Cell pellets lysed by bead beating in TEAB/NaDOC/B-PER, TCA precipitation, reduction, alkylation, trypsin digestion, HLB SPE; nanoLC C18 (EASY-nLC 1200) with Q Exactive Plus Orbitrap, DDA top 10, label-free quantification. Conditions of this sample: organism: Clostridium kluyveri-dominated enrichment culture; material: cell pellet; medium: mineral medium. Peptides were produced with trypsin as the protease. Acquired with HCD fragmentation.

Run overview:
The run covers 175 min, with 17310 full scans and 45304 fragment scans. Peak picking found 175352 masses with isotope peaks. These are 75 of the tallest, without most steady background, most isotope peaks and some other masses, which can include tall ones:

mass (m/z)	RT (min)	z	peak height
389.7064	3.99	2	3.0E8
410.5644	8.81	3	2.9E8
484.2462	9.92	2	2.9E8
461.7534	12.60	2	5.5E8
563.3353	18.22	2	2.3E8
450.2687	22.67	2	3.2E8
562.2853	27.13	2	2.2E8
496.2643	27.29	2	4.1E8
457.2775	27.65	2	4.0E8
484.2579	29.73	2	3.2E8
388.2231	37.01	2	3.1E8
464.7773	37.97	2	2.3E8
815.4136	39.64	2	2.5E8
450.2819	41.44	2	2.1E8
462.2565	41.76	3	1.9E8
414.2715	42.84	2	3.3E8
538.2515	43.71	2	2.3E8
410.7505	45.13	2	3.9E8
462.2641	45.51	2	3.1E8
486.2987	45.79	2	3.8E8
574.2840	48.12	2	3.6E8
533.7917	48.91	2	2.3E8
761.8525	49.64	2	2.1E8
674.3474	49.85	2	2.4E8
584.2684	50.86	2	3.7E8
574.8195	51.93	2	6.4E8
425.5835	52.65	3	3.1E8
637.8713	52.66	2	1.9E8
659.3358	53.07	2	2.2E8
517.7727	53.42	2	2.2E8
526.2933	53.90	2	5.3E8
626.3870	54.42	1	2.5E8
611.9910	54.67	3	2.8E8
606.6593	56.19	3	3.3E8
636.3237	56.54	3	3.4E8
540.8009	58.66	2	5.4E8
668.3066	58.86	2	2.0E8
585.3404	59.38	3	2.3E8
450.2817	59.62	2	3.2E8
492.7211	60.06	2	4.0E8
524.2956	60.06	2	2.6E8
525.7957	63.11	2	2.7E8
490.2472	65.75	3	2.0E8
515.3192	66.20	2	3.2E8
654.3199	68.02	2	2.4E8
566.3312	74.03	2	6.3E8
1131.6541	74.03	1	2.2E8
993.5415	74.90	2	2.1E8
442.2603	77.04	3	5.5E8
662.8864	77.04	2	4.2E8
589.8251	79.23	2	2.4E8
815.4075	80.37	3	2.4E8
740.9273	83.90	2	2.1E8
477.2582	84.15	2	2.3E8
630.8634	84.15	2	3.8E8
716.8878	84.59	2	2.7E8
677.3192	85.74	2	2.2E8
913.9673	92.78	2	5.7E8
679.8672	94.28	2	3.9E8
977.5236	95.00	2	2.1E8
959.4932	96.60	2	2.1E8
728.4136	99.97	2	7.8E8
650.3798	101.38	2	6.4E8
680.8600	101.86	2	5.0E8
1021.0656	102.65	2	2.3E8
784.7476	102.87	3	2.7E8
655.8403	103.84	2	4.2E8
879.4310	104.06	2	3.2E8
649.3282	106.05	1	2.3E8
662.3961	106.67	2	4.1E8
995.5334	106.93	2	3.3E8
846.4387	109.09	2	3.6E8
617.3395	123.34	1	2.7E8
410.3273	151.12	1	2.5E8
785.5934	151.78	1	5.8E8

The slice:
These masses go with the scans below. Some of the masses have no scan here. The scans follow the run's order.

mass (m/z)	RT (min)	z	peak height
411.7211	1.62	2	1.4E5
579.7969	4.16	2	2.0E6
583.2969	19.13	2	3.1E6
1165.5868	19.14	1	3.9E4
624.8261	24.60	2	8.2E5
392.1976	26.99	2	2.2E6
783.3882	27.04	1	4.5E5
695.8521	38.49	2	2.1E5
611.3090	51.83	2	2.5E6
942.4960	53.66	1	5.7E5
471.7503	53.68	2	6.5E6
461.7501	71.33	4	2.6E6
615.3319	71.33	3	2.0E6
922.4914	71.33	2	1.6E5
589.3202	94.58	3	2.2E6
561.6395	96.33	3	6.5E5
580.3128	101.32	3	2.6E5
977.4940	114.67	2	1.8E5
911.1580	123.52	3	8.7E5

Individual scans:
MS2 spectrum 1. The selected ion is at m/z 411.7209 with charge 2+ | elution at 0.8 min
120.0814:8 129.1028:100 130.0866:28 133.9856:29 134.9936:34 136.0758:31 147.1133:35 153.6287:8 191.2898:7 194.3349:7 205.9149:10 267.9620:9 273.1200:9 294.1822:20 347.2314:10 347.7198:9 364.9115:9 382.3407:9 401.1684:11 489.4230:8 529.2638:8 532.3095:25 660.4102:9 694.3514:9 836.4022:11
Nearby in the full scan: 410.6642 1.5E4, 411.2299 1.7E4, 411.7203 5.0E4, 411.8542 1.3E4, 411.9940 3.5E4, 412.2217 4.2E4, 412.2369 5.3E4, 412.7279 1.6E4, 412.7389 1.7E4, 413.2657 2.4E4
Peptide: KPTSDFK
Reliability: fairly high
Ions assigned:
129.1028 → y1-H2O
147.1133 → y1
130.0866 → y1-NH3
294.1822 → y2
401.1684 → int(PTSD)
694.3514 → y6
120.0814 → imm. F
529.2638 → b5

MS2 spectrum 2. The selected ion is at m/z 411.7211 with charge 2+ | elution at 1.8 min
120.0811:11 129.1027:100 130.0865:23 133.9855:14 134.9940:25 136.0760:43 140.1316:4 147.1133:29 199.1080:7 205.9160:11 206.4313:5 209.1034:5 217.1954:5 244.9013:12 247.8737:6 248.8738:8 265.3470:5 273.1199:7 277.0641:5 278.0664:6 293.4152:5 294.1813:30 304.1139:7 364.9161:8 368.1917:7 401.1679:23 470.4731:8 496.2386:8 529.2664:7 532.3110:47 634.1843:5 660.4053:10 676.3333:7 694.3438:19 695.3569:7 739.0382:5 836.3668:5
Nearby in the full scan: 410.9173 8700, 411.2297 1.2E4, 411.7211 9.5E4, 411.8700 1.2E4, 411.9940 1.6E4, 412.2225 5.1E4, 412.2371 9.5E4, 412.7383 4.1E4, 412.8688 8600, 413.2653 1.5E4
Same precursor as scan 1. Recurring here: that scan's b5, y1, y2 and y6.
Peptide: KPTSDFK
Reliability: fairly high
Ions assigned:
129.1027 → y1-H2O
294.1813 → y2
147.1133 → y1
401.1679 → int(PTSD)
130.0865 → y1-NH3
694.3438 → y6
120.0811 → imm. F
496.2386 → y4
199.1080 → b4-NH3(2+)
676.3333 → b6
304.1139 → int(TSD)
529.2664 → b5

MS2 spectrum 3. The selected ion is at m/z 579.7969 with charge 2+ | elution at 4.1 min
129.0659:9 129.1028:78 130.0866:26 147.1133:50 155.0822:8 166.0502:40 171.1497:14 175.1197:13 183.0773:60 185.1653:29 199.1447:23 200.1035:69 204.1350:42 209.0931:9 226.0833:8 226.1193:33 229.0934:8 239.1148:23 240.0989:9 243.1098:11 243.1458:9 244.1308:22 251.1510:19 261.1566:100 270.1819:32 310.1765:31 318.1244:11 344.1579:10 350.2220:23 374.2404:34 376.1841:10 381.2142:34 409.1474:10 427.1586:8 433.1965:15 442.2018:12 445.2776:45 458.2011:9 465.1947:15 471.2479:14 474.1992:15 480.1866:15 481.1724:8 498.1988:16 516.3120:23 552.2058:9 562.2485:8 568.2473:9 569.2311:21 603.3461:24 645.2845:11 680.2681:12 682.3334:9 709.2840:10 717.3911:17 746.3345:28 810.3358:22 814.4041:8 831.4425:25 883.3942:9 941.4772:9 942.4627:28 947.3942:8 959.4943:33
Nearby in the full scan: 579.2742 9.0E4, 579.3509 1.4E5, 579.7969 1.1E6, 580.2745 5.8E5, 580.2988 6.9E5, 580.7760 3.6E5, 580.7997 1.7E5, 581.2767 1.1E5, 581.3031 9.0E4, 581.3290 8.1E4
Peptide: AQQNNSAAINK
Reliability: high
Ions assigned:
261.1566 → y2
129.1028 → y1-H2O
200.1035 → b2
183.0773 → b2-NH3
147.1133 → y1
445.2776 → y4
374.2404 → y3
959.4943 → y9
942.4627 → y9-NH3
130.0866 → y1-NH3
603.3461 → y6
516.3120 → y5
244.1308 → y2-NH3
717.3911 → y7
471.2479 → y9-H2O(2+)
442.2018 → b4
243.1098 → int(QN)
344.1579 → int(NSAA)
941.4772 → y9-H2O
243.1458 → y2-H2O
814.4041 → y8-NH3
229.0934 → int(NN)

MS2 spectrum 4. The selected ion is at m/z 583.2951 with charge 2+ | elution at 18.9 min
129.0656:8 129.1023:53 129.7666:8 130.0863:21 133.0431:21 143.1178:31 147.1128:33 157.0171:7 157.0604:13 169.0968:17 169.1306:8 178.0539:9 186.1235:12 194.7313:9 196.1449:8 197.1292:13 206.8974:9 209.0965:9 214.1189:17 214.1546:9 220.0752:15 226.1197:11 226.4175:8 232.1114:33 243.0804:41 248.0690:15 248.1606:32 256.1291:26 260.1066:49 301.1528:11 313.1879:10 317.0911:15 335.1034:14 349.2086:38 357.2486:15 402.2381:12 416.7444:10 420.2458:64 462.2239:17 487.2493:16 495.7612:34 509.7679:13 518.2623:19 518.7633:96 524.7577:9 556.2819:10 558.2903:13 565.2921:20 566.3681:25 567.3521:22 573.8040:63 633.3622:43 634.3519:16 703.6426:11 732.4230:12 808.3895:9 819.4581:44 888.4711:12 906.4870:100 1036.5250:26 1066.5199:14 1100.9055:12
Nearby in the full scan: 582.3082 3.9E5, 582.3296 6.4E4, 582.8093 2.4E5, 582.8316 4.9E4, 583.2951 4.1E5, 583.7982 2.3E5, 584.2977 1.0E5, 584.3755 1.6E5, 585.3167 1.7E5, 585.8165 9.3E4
Peptide: VC(+57.02)SSVNVATTK
Reliability: high
Ions assigned:
906.4870 → y9
420.2458 → y4
129.1023 → y1-H2O
260.1066 → b2
819.4581 → y8
633.3622 → y6
349.2086 → y3
147.1128 → y1
232.1114 → a2
248.1606 → y2
133.0431 → imm. C(cam)
130.0863 → y1-NH3
317.0911 → int(C(+57.02)SS-H2O)
335.1034 → int(C(+57.02)SS)
1066.5199 → y10
888.4711 → y9-H2O
402.2381 → y4-H2O
732.4230 → y7
301.1528 → int(SVN)
313.1879 → int(VNV)
524.7577 → y10-H2O(2+)

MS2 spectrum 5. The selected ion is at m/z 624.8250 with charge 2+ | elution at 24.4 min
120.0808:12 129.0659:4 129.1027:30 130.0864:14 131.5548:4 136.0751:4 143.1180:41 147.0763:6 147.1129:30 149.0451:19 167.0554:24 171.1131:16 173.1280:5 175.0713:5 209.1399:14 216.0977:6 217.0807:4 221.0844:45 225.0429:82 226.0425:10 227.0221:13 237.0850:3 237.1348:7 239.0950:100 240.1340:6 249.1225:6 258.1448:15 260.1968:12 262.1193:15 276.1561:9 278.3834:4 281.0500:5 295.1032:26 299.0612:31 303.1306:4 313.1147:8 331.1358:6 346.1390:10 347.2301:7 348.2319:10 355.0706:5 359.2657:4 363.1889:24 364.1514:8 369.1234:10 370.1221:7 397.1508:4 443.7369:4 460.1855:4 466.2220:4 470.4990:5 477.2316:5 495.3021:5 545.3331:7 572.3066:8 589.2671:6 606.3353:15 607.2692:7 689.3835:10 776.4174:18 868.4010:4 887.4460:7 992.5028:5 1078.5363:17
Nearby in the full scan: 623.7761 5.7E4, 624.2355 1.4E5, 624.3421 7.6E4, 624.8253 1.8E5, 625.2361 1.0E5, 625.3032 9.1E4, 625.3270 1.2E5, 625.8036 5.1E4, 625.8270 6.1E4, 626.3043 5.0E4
Peptide: AVSSQSGSADVLK
Reliability: high
Ions assigned:
143.1180 → a2
147.1129 → y1
129.1027 → y1-H2O
776.4174 → y8
1078.5363 → y11
171.1131 → b2
258.1448 → b3
130.0864 → y1-NH3
260.1968 → y2
689.3835 → y7
887.4460 → y9-NH3
545.3331 → y5
240.1340 → b3-H2O
216.0977 → int(GSA)
359.2657 → y3
443.7369 → y9-H2O(2+)
303.1306 → int(SSQ)

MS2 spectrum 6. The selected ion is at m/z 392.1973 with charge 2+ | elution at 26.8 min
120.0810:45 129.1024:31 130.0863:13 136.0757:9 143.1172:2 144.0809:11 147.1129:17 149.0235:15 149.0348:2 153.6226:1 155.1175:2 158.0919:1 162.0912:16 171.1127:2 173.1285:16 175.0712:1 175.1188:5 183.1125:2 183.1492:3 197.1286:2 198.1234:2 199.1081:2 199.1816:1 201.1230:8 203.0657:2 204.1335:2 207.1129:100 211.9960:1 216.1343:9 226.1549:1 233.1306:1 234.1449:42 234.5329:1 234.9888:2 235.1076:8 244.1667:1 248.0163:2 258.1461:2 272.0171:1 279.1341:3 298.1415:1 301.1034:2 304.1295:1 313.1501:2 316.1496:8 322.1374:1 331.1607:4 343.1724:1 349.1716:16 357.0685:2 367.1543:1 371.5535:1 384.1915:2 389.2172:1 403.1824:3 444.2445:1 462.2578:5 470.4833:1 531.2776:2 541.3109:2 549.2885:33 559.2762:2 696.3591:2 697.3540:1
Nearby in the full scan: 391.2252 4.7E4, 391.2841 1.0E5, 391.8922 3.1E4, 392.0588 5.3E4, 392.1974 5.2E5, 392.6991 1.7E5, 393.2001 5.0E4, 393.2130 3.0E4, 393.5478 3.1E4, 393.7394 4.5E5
Peptide: SFSLDSK
Reliability: high
Ions assigned:
207.1129 → a2
120.0810 → imm. F
234.1449 → y2
549.2885 → y5
129.1024 → y1-H2O
147.1129 → y1
173.1285 → int(SL-CO)
349.1716 → y3
130.0863 → y1-NH3
216.1343 → y2-H2O
201.1230 → int(SL)
316.1496 → int(SLD)
235.1076 → b2
462.2578 → y4
331.1607 → y3-H2O
403.1824 → int(SLDS)
531.2776 → y5-H2O
696.3591 → y6
203.0657 → int(DS)
183.1125 → int(SL-H2O)
444.2445 → y4-H2O
175.0712 → int(DS-CO)
322.1374 → b3
298.1415 → int(SLD-H2O)
304.1295 → b3-H2O

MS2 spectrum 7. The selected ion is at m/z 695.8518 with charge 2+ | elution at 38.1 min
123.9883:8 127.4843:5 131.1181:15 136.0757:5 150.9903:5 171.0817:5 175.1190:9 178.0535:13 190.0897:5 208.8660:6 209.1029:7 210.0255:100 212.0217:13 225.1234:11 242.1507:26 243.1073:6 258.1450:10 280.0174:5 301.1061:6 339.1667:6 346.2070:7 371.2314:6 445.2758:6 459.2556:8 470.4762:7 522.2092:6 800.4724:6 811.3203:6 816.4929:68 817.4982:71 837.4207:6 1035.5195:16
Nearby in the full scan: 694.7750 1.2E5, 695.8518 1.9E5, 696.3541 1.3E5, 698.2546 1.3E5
Peptide: LQNPTNDYVAQK
Reliability: fairly high
Ions assigned:
242.1507 → b2
1035.5195 → y9
225.1234 → b2-NH3
258.1450 → y2-NH3
346.2070 → y3
445.2758 → y4
339.1667 → b3-NH3
837.4207 → y7
136.0757 → imm. Y

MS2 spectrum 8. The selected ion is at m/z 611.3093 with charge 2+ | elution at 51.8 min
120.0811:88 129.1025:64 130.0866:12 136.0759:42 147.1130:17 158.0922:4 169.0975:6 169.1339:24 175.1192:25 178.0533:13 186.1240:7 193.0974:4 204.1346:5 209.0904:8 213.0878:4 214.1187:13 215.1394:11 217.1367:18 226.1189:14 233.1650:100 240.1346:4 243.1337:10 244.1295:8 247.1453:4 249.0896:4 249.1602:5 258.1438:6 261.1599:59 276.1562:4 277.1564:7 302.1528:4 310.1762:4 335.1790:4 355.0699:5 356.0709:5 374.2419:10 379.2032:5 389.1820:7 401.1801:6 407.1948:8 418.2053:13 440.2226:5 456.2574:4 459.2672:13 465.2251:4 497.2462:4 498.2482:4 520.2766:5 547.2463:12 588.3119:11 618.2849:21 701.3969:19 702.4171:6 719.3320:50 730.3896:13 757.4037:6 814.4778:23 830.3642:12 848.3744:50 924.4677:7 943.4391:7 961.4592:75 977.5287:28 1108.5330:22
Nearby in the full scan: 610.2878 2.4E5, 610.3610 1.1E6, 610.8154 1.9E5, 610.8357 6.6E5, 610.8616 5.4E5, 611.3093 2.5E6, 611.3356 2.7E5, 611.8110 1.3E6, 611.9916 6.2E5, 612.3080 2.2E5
Peptide: IFLETAENER
Reliability: high
Ions assigned:
233.1650 → a2
120.0811 → imm. F
961.4592 → y8
261.1599 → b2
848.3744 → y7
719.3320 → y6
175.1192 → y1
1108.5330 → y9
618.2849 → y5
418.2053 → y3
830.3642 → y7-H2O
547.2463 → y4
215.1394 → int(LE-CO)
243.1337 → int(LE)
374.2419 → b3
401.1801 → y3-NH3
158.0922 → y1-NH3

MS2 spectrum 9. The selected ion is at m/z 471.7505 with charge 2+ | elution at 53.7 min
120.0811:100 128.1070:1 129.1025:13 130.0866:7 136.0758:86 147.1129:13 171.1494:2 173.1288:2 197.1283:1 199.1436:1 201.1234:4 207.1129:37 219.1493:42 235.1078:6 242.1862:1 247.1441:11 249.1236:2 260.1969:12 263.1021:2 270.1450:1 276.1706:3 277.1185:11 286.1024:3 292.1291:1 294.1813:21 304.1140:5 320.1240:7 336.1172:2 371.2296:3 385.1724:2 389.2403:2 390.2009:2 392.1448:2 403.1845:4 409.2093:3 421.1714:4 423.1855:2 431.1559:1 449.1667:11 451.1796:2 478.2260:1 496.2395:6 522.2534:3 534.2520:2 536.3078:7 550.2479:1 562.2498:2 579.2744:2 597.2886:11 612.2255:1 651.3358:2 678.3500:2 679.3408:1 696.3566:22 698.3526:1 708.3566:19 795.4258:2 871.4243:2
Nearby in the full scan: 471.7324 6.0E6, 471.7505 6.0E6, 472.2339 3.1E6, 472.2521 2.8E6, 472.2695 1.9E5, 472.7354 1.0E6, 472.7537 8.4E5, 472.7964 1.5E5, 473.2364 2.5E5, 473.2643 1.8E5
Peptide: FVVTSDFK
Reliability: high
Ions assigned:
120.0811 → imm. F
219.1493 → a2
696.3566 → y6
294.1813 → y2
147.1129 → y1
129.1025 → y1-H2O
597.2886 → y5
247.1441 → b2
130.0866 → y1-NH3
496.2395 → y4
235.1078 → int(DF-CO)
304.1140 → int(TSD)
201.1234 → int(VT)
403.1845 → int(VTSD)
409.2093 → y3
276.1706 → y2-H2O
286.1024 → int(TSD-H2O)
173.1288 → int(VT-CO)
795.4258 → y7
678.3500 → y6-H2O
451.1796 → int(TSDF)
171.1494 → int(VV-CO)
579.2744 → y5-H2O
263.1021 → int(DF)
478.2260 → y4-H2O
199.1436 → int(VV)

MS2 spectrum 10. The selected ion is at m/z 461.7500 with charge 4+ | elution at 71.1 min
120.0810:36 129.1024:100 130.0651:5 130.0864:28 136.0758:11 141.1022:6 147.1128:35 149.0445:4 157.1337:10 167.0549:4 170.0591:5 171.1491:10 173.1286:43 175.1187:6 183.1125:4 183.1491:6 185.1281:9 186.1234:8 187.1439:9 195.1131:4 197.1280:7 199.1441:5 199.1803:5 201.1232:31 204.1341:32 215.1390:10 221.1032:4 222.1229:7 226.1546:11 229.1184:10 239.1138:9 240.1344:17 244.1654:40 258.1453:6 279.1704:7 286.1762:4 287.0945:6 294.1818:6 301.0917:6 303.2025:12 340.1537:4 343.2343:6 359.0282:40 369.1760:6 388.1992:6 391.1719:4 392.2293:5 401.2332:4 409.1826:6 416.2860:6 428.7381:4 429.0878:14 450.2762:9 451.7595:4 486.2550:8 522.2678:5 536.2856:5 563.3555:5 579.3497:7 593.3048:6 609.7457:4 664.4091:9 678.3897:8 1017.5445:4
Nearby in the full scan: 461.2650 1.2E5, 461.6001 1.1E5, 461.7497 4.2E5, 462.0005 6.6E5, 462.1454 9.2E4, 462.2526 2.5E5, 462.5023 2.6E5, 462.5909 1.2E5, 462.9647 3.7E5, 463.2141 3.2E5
Peptide: VEKEIDIDTHTIFVGK
Reliability: high
Ions assigned:
129.1024 → y1-H2O
120.0810 → imm. F
147.1128 → y1
204.1341 → y2
201.1232 → a2
130.0864 → y1-NH3
303.2025 → y3
229.1184 → b2
450.2762 → y4
664.4091 → y6
486.2550 → b4
186.1234 → y2-H2O
392.2293 → y7-H2O(2+)
522.2678 → b9(2+)
563.3555 → y5
1017.5445 → y9
401.2332 → y7(2+)
286.1762 → y3-NH3
451.7595 → y8(2+)

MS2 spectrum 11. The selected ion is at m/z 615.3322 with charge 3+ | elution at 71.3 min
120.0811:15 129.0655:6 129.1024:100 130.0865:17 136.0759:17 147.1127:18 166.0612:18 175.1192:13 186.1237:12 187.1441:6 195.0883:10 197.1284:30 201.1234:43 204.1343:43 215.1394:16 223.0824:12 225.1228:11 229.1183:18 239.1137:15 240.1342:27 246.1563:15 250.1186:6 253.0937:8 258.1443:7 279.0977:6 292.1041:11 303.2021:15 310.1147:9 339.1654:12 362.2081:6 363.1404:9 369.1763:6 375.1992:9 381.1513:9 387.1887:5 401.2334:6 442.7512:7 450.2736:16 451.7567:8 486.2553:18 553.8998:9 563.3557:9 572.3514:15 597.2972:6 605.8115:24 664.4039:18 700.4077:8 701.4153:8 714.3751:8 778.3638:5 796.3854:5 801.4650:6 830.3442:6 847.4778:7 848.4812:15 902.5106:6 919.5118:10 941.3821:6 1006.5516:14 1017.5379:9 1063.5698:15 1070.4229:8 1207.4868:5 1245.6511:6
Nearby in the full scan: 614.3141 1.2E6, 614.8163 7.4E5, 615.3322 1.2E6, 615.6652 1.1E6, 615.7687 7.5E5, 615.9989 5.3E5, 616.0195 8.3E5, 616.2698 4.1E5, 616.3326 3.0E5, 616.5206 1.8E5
Same neutral mass as scan 10, at another charge and at about the same time. Recurring here: that scan's y2, y3, y4, y5, y6, y7(2+), y8(2+) and y9.
Peptide: VEKEIDIDTHTIFVGK
Reliability: high
Ions assigned:
129.1024 → y1-H2O
201.1234 → a2
204.1343 → y2
147.1127 → y1
229.1183 → b2
664.4039 → y6
486.2553 → b4
130.0865 → y1-NH3
450.2736 → y4
120.0811 → imm. F
303.2021 → y3
186.1237 → y2-H2O
563.3557 → y5
1017.5379 → y9
714.3751 → b6
451.7567 → y8(2+)
442.7512 → y8-H2O(2+)
362.2081 → int(TIF)
902.5106 → y8
401.2334 → y7(2+)
801.4650 → y7
1245.6511 → y11
369.1763 → int(EKE-H2O)
387.1887 → int(EKE)

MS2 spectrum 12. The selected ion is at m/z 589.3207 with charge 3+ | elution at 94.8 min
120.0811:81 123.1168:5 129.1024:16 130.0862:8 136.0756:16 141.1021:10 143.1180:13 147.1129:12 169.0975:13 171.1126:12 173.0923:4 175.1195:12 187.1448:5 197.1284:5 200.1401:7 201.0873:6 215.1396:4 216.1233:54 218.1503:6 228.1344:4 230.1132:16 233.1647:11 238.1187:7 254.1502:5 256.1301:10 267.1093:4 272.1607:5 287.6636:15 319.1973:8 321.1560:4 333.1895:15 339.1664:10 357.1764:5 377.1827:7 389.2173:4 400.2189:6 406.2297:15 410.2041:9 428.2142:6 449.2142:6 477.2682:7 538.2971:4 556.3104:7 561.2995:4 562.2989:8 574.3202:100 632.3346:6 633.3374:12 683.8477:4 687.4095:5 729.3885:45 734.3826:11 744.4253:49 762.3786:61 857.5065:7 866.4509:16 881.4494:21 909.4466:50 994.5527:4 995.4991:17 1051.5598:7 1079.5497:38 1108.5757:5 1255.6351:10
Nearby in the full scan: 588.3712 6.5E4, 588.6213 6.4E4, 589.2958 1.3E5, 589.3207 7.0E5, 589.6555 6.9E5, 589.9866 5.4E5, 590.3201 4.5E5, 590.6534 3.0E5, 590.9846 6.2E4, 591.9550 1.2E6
Peptide: YREIAEFLGLPASTAK
Reliability: high
Ions assigned:
574.3202 → y6
120.0811 → imm. F
762.3786 → b6
909.4466 → b7
744.4253 → y8
1079.5497 → b9
881.4494 → a7
136.0756 → imm. Y
129.1024 → y1-H2O
287.6636 → y6(2+)
406.2297 → y4
143.1180 → int(LG-CO)
169.0975 → int(PA)
147.1129 → y1
633.3374 → b5
171.1126 → int(LG)
734.3826 → a6
256.1301 → int(PAS)
141.1021 → int(PA-CO)
319.1973 → y3
562.2989 → b4
130.0862 → y1-NH3
857.5065 → y9
556.3104 → y6-H2O
477.2682 → y5
238.1187 → int(PAS-H2O)
200.1401 → y2-H2O
1051.5598 → a9
218.1503 → y2
428.2142 → int(PASTA)
201.0873 → int(AE)
449.2142 → b3
357.1764 → int(PAST)
687.4095 → y7
173.0923 → int(TA)

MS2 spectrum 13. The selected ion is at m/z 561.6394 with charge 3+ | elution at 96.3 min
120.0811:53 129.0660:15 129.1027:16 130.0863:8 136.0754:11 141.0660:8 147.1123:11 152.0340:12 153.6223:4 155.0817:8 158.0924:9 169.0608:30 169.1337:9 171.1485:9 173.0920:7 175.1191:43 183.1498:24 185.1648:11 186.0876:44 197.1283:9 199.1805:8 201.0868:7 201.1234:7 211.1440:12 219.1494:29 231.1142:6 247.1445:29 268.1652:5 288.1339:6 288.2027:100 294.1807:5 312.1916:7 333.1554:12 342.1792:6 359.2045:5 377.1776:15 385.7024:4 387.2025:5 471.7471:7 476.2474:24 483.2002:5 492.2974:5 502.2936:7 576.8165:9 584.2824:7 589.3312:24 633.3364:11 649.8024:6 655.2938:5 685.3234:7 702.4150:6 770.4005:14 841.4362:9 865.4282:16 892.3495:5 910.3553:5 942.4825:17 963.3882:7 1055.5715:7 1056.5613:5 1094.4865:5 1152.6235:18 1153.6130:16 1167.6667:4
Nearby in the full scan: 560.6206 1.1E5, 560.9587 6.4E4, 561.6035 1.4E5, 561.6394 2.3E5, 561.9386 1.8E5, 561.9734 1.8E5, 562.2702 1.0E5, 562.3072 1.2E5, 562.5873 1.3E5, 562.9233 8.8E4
Peptide: GQFVVPITAHMVDIR
Reliability: high
Ions assigned:
288.2027 → y2
120.0811 → imm. F
186.0876 → b2
175.1191 → y1
169.0608 → b2-NH3
219.1494 → int(FV-CO)
247.1445 → int(FV)
183.1498 → int(PI-CO)
1152.6235 → y10
942.4825 → y8
770.4005 → y6
333.1554 → b3
211.1440 → int(PI)
633.3364 → y5
576.8165 → y10(2+)
169.1337 → int(VP-CO)
158.0924 → a2
841.4362 → y7
197.1283 → int(VP)
155.0817 → int(TA-H2O)
471.7471 → y8(2+)
502.2936 → y4
312.1916 → int(PIT)
173.0920 → int(TA)
1055.5715 → y9
231.1142 → int(MV)
294.1807 → int(PIT-H2O)
483.2002 → int(HMVD)
385.7024 → y6(2+)

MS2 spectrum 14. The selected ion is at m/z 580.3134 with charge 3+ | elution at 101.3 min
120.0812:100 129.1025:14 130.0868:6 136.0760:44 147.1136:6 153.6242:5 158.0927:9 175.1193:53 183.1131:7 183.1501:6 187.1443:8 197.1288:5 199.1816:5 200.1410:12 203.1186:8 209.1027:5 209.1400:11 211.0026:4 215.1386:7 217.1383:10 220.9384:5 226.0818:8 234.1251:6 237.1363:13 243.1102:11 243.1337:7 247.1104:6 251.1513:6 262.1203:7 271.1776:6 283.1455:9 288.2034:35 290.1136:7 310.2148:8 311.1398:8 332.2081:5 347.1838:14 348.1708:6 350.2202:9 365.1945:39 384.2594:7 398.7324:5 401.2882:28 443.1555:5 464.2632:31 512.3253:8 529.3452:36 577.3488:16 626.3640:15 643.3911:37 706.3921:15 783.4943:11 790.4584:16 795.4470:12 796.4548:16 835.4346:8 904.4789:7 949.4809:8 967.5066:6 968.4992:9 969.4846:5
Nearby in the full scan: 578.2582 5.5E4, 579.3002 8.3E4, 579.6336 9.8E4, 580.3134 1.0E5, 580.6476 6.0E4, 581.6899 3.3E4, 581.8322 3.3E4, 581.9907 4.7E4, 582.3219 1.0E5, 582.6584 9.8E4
Peptide: NLHVLEENFNQLIR
Reliability: high
Ions assigned:
120.0812 → imm. F
175.1193 → y1
365.1945 → b3
643.3911 → y5
529.3452 → y4
288.2034 → y2
464.2632 → b4
401.2882 → y3
577.3488 → b5
790.4584 → y6
626.3640 → y5-NH3
706.3921 → b6
347.1838 → b3-H2O
237.1363 → int(HV)
200.1410 → a2
243.1102 → int(NQ)
209.1400 → int(HV-CO)
350.2202 → int(LHV)
158.0927 → y1-NH3
512.3253 → y4-NH3
949.4809 → b8
835.4346 → b7
215.1386 → int(LE-CO)
243.1337 → int(LE)
384.2594 → y3-NH3
262.1203 → int(NF)
348.1708 → b3-NH3
234.1251 → int(NF-CO)
251.1513 → int(LH)
271.1776 → y2-NH3

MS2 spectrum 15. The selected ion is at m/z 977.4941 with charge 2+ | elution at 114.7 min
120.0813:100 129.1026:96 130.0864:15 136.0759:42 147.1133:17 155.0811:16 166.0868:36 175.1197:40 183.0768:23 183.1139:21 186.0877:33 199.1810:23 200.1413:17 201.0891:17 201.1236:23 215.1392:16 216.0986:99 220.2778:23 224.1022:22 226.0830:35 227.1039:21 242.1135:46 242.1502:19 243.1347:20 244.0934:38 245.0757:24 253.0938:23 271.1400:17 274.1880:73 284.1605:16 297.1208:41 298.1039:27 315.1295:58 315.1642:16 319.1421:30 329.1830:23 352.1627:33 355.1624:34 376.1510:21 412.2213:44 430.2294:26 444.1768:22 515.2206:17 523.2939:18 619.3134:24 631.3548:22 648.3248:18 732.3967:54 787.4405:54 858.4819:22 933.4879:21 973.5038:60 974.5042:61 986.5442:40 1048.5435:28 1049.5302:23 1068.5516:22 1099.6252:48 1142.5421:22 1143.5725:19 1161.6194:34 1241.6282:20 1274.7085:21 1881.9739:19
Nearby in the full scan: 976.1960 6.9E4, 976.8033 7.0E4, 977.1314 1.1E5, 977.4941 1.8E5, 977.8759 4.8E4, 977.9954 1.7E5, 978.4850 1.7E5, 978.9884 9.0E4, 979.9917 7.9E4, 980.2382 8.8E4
Peptide: TNLTIKDFDLIEANEAF
Reliability: high
Ions assigned:
120.0813 → imm. F
216.0986 → b2
315.1295 → int(EAN)
412.2213 → b4-H2O
297.1208 → int(EAN-H2O)
166.0868 → y1
1161.6194 → b10
1048.5435 → b9
430.2294 → b4
329.1830 → b3
444.1768 → int(EANE)
1274.7085 → b11

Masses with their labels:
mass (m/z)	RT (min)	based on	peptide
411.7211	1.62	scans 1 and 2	KPTSDFK
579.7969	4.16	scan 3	AQQNNSAAINK
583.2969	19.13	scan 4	VC(+57.02)SSVNVATTK
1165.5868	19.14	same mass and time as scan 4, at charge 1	VC(+57.02)SSVNVATTK
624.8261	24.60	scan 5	AVSSQSGSADVLK
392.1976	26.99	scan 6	SFSLDSK
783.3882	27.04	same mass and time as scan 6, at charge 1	SFSLDSK
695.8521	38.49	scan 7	LQNPTNDYVAQK
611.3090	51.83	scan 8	IFLETAENER
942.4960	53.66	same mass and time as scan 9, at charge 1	FVVTSDFK
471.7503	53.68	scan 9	FVVTSDFK
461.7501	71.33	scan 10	VEKEIDIDTHTIFVGK
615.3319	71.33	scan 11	VEKEIDIDTHTIFVGK
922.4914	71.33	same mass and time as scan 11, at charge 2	VEKEIDIDTHTIFVGK
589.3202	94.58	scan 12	YREIAEFLGLPASTAK
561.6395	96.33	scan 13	GQFVVPITAHMVDIR
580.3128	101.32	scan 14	NLHVLEENFNQLIR
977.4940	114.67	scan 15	TNLTIKDFDLIEANEAF
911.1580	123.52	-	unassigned